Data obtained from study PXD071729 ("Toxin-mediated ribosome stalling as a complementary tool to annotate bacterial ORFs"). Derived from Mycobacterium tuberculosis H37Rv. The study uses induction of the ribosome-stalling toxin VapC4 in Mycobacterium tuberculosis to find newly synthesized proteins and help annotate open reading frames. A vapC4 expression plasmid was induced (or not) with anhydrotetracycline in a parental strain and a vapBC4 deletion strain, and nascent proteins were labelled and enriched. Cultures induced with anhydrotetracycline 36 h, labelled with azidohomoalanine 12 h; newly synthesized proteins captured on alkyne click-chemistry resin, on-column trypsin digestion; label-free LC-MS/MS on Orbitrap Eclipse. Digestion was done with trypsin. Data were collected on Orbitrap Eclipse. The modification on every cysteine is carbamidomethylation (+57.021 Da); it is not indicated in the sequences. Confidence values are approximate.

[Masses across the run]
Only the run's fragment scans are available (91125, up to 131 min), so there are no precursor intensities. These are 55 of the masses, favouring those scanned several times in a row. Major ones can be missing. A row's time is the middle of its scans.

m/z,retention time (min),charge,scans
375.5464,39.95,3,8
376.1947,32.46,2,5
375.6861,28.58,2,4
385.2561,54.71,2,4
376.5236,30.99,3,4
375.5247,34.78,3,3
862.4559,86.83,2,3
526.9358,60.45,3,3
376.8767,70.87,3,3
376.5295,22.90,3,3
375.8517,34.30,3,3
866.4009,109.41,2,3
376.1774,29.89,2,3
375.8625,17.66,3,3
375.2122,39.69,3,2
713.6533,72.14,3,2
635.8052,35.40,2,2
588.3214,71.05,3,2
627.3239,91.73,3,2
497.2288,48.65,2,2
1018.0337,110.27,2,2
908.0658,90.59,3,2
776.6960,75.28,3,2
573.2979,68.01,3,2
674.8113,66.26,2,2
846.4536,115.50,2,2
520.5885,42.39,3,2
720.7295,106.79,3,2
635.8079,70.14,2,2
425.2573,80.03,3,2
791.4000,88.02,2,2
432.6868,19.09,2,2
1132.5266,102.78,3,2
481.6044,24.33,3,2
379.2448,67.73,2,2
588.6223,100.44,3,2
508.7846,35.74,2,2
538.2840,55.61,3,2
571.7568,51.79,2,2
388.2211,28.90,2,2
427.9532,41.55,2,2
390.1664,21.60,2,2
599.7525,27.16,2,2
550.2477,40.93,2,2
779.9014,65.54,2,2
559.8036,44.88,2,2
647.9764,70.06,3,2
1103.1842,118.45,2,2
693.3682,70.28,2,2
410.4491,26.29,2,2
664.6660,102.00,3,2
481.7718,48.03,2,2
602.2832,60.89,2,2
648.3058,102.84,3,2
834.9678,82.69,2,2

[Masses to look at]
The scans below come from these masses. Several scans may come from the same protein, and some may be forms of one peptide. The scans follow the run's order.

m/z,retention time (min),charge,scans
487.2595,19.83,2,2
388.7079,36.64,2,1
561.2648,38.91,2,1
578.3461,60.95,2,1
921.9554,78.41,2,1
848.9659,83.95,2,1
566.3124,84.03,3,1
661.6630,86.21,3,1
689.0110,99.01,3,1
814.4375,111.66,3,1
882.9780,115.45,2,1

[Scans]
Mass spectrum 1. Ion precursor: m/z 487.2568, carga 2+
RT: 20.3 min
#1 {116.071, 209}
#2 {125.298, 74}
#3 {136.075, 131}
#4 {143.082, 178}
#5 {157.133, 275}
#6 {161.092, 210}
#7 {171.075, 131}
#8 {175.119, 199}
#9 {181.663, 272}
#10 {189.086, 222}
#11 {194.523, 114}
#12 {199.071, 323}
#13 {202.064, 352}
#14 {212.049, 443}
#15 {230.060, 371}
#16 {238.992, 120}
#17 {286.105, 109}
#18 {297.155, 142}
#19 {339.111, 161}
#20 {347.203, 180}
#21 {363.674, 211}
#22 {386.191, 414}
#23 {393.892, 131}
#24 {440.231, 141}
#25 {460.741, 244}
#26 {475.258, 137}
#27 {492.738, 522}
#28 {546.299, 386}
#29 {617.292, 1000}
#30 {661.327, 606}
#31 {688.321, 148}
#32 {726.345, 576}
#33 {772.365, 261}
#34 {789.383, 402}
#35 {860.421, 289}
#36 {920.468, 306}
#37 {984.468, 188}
Top candidate: LAQDAQTAR (confidence 99%)
Source protein: Antitoxin VapB2 (vapB2, O07227)
Matched peaks: 175.119 -> y1, 347.203 -> y3, 475.258 -> y4, 546.299 -> y5, 661.327 -> y6, 789.383 -> y7, 860.421 -> y8, 772.365 -> y7-NH3, 386.191 -> y7-H2O++, 157.133 -> a2

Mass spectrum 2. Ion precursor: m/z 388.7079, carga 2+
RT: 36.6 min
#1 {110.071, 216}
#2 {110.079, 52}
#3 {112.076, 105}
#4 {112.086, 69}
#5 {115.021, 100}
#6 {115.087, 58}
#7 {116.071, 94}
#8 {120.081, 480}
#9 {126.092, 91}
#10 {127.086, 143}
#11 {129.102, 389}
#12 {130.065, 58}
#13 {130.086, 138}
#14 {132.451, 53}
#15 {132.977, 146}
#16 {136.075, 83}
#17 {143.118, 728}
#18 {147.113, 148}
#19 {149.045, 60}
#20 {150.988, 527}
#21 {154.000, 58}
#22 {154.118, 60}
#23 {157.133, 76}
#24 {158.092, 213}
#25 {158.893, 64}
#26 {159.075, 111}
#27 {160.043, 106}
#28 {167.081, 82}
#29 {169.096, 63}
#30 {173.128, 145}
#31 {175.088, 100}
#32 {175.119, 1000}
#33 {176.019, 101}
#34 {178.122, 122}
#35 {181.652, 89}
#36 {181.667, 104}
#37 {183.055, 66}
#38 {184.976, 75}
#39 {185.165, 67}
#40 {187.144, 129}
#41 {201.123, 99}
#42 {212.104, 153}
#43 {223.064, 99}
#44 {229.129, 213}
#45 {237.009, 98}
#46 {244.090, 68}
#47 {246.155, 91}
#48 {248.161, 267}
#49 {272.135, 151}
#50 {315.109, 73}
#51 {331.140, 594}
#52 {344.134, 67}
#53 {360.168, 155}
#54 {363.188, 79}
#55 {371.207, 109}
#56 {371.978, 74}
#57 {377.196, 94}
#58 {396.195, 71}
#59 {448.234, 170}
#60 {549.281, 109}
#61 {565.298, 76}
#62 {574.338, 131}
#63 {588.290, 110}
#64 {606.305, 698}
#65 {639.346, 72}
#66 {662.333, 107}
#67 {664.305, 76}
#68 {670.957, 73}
Top candidate: GIGTAMAR (confidence 99%)
Source protein: Mycothiol acetyltransferase (mshD, P9WJM7)
Matched peaks: 175.119 -> y1, 246.155 -> y2, 377.196 -> y3, 448.234 -> y4, 549.281 -> y5, 606.305 -> y6, 158.092 -> y1-NH3, 229.129 -> y2-NH3, 360.168 -> y3-NH3, 588.290 -> y6-H2O, 143.118 -> a2, 112.086 -> immonium R-NH3

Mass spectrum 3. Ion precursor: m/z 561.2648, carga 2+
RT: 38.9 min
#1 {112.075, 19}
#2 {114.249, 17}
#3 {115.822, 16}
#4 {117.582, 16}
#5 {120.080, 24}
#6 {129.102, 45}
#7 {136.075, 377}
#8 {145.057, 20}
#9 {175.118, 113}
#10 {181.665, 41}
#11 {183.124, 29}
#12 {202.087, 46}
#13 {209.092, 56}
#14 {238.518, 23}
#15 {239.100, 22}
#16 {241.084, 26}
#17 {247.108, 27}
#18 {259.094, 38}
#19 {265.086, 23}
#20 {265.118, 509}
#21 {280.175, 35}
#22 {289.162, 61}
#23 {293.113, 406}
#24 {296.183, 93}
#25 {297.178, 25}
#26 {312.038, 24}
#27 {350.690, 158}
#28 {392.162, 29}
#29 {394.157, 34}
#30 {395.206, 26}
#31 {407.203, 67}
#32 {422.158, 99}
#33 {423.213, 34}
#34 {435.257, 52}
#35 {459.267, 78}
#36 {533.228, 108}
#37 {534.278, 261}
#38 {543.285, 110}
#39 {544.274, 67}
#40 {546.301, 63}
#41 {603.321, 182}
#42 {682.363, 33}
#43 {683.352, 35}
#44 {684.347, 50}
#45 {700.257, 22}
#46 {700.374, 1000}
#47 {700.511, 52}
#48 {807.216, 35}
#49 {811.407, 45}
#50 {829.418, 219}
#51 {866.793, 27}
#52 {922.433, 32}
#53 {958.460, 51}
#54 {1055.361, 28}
Top candidate: YEEPGSGLNR (confidence 99%)
Source protein: PhoH-like protein (Rv2368c, P9WIA3)
Matched peaks: 175.118 -> y1, 289.162 -> y2, 459.267 -> y4, 546.301 -> y5, 603.321 -> y6, 700.374 -> y7, 350.690 -> y7++, 829.418 -> y8, 958.460 -> y9, 293.113 -> b2, 422.158 -> b3, 682.363 -> y7-H2O, 683.352 -> y7-NH3, 811.407 -> y8-H2O, 265.118 -> a2, 394.157 -> a3, 241.084 -> int. EE-H2O, 259.094 -> int. EE, 136.075 -> immonium Y

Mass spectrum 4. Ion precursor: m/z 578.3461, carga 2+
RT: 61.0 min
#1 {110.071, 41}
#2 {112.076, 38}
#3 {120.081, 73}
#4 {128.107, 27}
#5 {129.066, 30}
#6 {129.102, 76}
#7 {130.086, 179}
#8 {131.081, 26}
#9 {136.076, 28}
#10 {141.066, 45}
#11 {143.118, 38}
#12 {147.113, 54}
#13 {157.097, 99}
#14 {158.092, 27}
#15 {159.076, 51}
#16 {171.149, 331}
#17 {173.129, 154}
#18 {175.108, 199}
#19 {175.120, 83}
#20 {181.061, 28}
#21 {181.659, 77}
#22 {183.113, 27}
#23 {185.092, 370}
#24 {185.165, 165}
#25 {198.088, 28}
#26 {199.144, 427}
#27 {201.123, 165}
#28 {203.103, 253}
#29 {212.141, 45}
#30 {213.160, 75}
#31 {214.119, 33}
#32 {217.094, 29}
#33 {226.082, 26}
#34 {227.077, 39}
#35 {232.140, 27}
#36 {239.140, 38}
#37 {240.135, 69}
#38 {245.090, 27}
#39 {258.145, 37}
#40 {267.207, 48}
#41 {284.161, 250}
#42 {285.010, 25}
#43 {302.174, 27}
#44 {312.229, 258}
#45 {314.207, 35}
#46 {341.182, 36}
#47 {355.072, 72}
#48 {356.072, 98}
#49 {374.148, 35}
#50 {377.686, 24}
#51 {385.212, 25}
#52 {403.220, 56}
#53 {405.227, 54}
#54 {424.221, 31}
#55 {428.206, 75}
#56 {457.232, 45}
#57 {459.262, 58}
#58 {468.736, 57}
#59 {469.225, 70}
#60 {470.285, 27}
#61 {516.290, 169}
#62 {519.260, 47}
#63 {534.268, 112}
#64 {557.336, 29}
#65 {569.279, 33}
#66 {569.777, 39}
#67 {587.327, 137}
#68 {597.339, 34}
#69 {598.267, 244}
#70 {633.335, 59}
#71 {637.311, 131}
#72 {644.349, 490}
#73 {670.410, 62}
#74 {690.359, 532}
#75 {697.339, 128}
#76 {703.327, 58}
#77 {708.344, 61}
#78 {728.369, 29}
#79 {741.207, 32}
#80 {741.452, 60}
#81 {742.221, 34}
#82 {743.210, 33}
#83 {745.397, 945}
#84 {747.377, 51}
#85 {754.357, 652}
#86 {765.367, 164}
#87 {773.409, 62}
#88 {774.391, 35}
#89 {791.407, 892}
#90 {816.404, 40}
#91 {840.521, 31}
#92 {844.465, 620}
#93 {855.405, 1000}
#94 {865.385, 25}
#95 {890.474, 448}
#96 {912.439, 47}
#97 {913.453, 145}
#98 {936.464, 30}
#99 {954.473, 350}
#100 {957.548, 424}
Top candidate: VVIVTGAGGGIGR (confidence 99%)
Source protein: Probable short-chain type dehydrogenase/reductase (Rv3548c, P71853)
Matched peaks: 175.120 -> y1, 232.140 -> y2, 516.290 -> y6, 587.327 -> y7, 644.349 -> y8, 745.397 -> y9, 844.465 -> y10, 957.548 -> y11, 199.144 -> b2, 312.229 -> b3, 158.092 -> y1-NH3, 728.369 -> y9-NH3, 171.149 -> a2, 240.135 -> int. VTG-H2O, 258.145 -> int. VTG, 314.207 -> int. IVT

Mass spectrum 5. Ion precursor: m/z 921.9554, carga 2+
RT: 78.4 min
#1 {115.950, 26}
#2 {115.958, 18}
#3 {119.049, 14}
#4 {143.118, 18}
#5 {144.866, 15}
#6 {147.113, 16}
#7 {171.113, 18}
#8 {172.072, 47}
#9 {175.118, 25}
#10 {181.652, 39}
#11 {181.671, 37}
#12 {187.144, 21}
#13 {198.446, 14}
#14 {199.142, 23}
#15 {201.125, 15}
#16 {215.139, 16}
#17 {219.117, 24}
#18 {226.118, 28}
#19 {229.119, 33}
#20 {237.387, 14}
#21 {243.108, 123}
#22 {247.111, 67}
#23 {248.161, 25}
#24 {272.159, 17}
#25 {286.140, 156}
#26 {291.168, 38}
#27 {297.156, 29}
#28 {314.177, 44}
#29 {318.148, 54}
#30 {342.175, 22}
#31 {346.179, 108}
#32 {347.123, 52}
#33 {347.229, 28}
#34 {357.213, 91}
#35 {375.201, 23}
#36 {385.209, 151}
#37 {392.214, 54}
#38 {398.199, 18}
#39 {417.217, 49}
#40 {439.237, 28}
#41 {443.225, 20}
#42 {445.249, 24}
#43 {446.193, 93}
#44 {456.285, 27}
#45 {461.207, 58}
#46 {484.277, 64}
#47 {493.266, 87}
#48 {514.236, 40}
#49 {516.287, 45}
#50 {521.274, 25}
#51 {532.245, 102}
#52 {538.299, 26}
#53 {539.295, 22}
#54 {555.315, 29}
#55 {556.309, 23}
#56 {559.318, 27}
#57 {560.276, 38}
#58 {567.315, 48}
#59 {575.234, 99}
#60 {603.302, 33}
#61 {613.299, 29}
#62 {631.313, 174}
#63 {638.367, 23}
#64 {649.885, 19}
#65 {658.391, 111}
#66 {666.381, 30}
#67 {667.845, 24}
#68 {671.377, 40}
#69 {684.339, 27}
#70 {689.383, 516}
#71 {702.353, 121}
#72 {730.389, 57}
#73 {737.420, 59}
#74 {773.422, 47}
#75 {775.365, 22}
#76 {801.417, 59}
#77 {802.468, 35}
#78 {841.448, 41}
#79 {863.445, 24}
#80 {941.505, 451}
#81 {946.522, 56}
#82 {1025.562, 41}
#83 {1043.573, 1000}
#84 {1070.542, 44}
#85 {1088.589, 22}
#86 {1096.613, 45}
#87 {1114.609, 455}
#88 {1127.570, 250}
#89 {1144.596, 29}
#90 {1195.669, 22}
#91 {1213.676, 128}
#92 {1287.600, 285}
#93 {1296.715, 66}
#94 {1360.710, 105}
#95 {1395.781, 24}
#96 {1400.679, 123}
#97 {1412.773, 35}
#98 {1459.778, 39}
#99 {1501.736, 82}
Top candidate: GNAVTLCGEPADVALAER (confidence 99%)
Source protein: PhoH-like protein (Rv2368c, P9WIA3)
Matched peaks: 175.118 -> y1, 375.201 -> y3, 559.318 -> y5, 658.391 -> y6, 773.422 -> y7, 941.505 -> y9, 1070.542 -> y10, 1127.570 -> y11, 1287.600 -> y12, 1400.679 -> y13, 1501.736 -> y14, 172.072 -> b2, 243.108 -> b3, 342.175 -> b4, 443.225 -> b5, 556.309 -> b6, 538.299 -> b6-H2O, 272.159 -> int. AVT, 567.315 -> int. PADVAL
Probably co-isolated: VADVVM[Oxidation]VAPGSIPVTTSGK, charge 2, m/z 922.50; its peaks: 147.113 -> y1, 171.113 -> b2, 286.140 -> b3, 291.168 -> y3, 385.209 -> b4, 392.214 -> y4, 484.277 -> b5, 631.313 -> b6, 689.383 -> y7, 801.417 -> b8, 802.468 -> y8, 946.522 -> y10, 1043.573 -> y11, 1114.609 -> y12, 1213.676 -> y13, 1360.710 -> y14, 1459.778 -> y15

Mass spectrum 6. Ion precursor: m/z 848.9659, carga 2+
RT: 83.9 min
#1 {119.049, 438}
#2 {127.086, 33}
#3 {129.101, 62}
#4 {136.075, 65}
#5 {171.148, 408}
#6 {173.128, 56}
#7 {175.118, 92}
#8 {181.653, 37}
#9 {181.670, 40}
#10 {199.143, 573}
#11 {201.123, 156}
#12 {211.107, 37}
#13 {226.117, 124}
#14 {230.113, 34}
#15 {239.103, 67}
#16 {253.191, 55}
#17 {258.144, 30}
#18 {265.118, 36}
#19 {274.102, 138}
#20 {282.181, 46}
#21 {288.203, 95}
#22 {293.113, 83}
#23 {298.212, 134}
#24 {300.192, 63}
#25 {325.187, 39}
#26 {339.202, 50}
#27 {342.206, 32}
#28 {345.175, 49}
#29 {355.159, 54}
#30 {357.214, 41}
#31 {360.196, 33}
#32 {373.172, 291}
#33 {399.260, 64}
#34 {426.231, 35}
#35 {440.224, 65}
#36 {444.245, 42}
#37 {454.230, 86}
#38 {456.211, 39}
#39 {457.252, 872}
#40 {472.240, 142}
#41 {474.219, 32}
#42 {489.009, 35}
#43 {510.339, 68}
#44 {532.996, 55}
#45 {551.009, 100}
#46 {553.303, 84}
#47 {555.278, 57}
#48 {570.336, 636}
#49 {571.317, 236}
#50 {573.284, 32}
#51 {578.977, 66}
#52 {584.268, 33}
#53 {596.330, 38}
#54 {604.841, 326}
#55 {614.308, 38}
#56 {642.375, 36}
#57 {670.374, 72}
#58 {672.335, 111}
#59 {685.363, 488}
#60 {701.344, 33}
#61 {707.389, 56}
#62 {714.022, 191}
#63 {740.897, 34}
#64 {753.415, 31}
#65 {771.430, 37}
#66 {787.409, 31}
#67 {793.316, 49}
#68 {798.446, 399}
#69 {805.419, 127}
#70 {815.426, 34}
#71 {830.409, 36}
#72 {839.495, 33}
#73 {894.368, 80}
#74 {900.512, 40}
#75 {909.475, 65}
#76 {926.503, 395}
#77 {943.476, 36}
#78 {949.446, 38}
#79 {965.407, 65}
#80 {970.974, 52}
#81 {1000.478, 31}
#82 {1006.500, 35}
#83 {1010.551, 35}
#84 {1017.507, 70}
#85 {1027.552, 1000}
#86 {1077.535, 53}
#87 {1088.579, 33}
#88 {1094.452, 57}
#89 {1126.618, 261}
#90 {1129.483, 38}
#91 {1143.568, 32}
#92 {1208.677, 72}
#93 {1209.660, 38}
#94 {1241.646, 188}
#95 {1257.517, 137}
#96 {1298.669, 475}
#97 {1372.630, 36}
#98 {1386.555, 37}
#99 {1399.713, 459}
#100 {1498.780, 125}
Top candidate: VVVTGDVTQIDLPGGAR (confidence 99%)
Source protein: PhoH-like protein (Rv2368c, P9WIA3)
Matched peaks: 175.118 -> y1, 360.196 -> y4, 457.252 -> y5, 570.336 -> y6, 685.363 -> y7, 798.446 -> y8, 926.503 -> y9, 1027.552 -> y10, 1126.618 -> y11, 1241.646 -> y12, 1298.669 -> y13, 1399.713 -> y14, 1498.780 -> y15, 199.143 -> b2, 298.212 -> b3, 399.260 -> b4, 670.374 -> b7, 771.430 -> b8, 440.224 -> y5-NH3, 909.475 -> y9-NH3, 740.897 -> y15-H2O++, 553.303 -> b6-H2O, 753.415 -> b8-H2O, 171.148 -> a2, 173.128 -> int. VT-CO, 201.123 -> int. VT, 230.113 -> int. TQ, 258.144 -> int. VTG, 274.102 -> int. TGD, 282.181 -> int. VVT-H2O, 300.192 -> int. VVT, 325.187 -> int. LPGG, 357.214 -> int. VVTG, 373.172 -> int. VTGD

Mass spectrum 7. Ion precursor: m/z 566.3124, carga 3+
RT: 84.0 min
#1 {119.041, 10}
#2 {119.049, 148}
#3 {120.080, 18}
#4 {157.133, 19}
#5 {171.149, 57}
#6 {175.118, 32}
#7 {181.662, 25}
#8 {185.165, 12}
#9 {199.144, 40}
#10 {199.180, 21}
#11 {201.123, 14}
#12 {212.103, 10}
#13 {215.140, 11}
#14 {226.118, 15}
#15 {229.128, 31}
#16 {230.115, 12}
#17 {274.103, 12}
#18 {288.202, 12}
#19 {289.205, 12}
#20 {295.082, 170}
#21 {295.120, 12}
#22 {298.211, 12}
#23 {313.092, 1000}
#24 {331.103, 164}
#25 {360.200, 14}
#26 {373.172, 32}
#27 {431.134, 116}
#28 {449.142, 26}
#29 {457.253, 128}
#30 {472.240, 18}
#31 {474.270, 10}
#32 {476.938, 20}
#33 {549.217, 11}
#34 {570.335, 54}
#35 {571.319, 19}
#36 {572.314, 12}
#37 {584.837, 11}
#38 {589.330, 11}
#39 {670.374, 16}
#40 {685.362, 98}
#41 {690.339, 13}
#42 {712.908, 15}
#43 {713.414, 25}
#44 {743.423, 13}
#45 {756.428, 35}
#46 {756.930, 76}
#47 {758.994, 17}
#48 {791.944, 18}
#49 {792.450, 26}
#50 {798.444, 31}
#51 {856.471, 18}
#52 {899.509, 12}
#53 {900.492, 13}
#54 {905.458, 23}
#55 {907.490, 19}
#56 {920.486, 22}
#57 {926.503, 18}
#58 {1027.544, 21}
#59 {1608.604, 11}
The same neutral mass as scan 6, at another charge and at about the same time. The peaks in common include that scan's y1, y4, y5, y6, y7, y8, y9 and y10.
Top candidate: VVVTGDVTQIDLPGGAR (confidence 99%)
Source protein: PhoH-like protein (Rv2368c, P9WIA3)
Matched peaks: 175.118 -> y1, 360.200 -> y4, 457.253 -> y5, 229.128 -> y5++, 570.335 -> y6, 685.362 -> y7, 798.444 -> y8, 926.503 -> y9, 1027.544 -> y10, 199.144 -> b2, 298.211 -> b3, 670.374 -> b7, 171.149 -> a2

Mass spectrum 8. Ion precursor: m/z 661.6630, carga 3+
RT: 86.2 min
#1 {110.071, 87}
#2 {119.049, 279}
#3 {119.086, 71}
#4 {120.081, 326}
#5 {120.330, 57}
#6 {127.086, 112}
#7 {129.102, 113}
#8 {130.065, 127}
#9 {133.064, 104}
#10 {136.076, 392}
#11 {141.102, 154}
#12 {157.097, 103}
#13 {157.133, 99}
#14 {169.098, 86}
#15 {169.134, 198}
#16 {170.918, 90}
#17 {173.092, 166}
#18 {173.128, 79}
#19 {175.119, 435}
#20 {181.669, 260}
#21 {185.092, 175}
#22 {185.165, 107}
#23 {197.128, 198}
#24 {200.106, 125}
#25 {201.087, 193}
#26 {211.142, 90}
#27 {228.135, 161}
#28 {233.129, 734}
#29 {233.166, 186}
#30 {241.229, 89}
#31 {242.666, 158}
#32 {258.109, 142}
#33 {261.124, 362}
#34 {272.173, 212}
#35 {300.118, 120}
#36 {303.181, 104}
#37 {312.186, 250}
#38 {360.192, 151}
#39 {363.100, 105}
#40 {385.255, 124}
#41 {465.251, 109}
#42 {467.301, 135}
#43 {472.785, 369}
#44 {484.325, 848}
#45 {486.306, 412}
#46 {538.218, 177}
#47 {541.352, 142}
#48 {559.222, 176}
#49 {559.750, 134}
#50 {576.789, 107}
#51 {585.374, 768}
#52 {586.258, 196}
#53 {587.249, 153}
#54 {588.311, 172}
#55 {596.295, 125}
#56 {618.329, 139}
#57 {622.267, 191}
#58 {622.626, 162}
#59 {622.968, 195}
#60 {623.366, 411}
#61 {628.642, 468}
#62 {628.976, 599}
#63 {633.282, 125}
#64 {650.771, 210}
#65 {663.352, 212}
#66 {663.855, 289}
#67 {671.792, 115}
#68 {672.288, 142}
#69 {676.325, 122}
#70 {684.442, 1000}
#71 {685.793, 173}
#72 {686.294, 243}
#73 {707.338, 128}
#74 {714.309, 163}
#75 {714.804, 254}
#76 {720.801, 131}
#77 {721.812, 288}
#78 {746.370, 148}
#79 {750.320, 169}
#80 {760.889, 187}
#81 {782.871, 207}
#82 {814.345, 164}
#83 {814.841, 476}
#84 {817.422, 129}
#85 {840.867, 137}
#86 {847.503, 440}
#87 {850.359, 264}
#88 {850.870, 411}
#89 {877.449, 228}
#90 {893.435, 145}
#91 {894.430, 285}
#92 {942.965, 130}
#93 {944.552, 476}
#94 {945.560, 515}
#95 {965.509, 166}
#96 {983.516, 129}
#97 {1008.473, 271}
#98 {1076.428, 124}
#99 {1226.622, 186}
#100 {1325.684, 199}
Top candidate: VPSDCVVNFDNIHTLPR (confidence 99%)
Source protein: Probable endoribonuclease MazF2 (mazF2, P9WII1)
Matched peaks: 175.119 -> y1, 272.173 -> y2, 385.255 -> y3, 486.306 -> y4, 623.366 -> y5, 312.186 -> y5++, 965.509 -> y8, 1226.622 -> y10, 1325.684 -> y11, 663.352 -> y11++, 628.642 -> y16+++, 197.128 -> b2, 559.222 -> b5, 303.181 -> y5-H2O++, 169.134 -> a2, 110.071 -> immonium H, 120.081 -> immonium F, 628.976 -> y16+++ iso1, 663.855 -> y11++ iso1

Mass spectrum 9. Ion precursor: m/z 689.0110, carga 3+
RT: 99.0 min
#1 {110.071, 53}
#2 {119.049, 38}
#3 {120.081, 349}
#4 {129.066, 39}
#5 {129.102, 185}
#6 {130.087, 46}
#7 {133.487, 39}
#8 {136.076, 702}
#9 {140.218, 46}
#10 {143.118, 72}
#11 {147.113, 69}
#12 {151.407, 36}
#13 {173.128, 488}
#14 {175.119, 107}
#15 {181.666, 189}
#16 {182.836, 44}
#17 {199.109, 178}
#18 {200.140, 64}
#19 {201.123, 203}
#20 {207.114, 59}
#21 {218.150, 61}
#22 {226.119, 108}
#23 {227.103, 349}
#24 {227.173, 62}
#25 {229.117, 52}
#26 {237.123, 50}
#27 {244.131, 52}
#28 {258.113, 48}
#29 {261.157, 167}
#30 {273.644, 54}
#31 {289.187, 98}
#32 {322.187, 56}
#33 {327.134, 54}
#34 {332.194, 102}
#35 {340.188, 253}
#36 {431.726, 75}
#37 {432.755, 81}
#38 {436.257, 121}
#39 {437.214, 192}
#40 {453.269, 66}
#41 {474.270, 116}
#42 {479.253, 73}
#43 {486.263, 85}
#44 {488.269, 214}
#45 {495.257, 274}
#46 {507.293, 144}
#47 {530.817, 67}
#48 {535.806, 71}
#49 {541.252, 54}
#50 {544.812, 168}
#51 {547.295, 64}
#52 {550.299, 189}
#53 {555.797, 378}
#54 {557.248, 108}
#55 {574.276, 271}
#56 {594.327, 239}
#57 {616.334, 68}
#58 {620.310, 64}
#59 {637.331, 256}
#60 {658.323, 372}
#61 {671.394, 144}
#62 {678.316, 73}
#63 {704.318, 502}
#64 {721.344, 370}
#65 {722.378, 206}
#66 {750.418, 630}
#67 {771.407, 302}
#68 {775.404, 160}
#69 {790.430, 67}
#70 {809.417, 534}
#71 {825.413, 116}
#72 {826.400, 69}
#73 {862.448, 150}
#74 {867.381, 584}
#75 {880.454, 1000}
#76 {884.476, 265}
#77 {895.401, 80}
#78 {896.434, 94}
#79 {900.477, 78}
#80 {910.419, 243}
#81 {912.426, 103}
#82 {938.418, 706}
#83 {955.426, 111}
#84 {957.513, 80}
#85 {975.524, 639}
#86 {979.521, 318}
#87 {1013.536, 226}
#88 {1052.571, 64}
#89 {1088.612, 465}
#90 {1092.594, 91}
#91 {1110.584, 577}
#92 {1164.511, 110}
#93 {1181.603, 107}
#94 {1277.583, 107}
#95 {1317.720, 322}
Top candidate: unassigned

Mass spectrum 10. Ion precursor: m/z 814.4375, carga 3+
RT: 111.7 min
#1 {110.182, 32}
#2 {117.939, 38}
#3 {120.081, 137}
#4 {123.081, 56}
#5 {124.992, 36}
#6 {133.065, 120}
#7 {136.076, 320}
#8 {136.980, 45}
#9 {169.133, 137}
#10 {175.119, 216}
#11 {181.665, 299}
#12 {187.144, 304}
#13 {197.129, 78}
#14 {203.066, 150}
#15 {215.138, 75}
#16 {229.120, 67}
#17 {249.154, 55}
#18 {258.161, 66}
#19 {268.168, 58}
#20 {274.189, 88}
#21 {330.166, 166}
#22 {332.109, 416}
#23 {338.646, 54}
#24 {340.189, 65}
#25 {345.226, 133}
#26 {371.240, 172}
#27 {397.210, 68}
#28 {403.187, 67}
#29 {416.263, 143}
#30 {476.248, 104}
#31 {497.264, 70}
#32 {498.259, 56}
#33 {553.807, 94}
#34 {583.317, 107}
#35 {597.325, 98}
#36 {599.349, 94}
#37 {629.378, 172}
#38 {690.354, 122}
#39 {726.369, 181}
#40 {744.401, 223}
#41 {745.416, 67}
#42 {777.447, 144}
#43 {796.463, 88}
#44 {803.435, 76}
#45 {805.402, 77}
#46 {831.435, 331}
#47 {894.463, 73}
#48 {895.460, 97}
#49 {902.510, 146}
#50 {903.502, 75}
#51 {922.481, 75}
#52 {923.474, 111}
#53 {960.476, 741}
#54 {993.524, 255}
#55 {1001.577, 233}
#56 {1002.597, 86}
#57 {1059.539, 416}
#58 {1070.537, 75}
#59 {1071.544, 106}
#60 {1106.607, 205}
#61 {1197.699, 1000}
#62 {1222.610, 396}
Top candidate: TLDPAVEPAVLLYVESDNVAAVR (confidence 99%)
Source protein: Mycothiol acetyltransferase (mshD, P9WJM7)
Matched peaks: 175.119 -> y1, 274.189 -> y2, 345.226 -> y3, 416.263 -> y4, 629.378 -> y6, 744.401 -> y7, 831.435 -> y8, 960.476 -> y9, 1059.539 -> y10, 1222.610 -> y11, 215.138 -> b2, 330.166 -> b3, 498.259 -> b5, 597.325 -> b6, 726.369 -> b7, 894.463 -> b9, 993.524 -> b10, 1106.607 -> b11, 197.129 -> b2-H2O, 805.402 -> b8-H2O, 187.144 -> a2, 203.066 -> int. SD, 229.120 -> int. LD, 268.168 -> int. PAV, 332.109 -> int. ESD, 397.210 -> int. LDPA, 136.076 -> immonium Y

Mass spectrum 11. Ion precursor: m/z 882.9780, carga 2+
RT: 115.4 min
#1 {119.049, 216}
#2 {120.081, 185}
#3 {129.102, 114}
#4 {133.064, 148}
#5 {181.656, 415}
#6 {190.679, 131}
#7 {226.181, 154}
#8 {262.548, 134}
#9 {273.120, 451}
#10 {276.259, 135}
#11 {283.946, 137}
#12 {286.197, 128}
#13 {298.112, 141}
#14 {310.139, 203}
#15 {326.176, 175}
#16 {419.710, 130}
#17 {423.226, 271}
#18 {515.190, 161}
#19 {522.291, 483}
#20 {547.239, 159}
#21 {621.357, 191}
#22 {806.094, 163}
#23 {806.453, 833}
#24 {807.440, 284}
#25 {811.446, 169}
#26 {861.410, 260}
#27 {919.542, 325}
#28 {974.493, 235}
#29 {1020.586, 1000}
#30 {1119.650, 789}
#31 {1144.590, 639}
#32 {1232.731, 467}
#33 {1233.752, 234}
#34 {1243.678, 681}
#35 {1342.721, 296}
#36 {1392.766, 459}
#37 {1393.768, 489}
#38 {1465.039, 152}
Top candidate: PPDLVVGLLGSADENLR (confidence 90%)
Source protein: PhoH-like protein (Rv2368c, P9WIA3)
Matched peaks: 861.410 -> y8, 974.493 -> y9, 1144.590 -> y11, 1243.678 -> y12, 1342.721 -> y13, 310.139 -> b3, 423.226 -> b4, 522.291 -> b5, 621.357 -> b6, 1119.650 -> b12
Probably co-isolated: TGNVCLVTLGLNLFSR, charge 2, m/z 882.48; its peaks: 273.120 -> b3, 806.453 -> y7, 919.542 -> y8, 1020.586 -> y9, 1232.731 -> y11, 1392.766 -> y12

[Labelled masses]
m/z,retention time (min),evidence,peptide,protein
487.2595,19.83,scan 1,LAQDAQTAR,vapB2
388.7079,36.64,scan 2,GIGTAMAR,mshD
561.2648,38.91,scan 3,YEEPGSGLNR,Rv2368c
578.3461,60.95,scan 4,VVIVTGAGGGIGR,Probable short-chain type dehydrogenase/reductase (P71853)
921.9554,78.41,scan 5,GNAVTLCGEPADVALAER,Rv2368c
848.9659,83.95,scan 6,VVVTGDVTQIDLPGGAR,Rv2368c
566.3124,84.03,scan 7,VVVTGDVTQIDLPGGAR,Rv2368c
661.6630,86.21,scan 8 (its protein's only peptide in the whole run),VPSDCVVNFDNIHTLPR,mazF2 (rests on one peptide)
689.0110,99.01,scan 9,unassigned,-
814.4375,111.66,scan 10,TLDPAVEPAVLLYVESDNVAAVR,mshD
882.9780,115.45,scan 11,PPDLVVGLLGSADENLR,Rv2368c

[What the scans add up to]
- Scans 2 and 10: 2 peptides of Mycothiol acetyltransferase (mshD, P9WJM7). These scans cover residues 90-97 and 270-292 of its 315 residues.
- Scans 3, 5, 6, 7 and 11: 4 peptides of PhoH-like protein (Rv2368c, P9WIA3). These scans cover residues 28-44, 58-75, 273-289 and 331-340 of its 352 residues.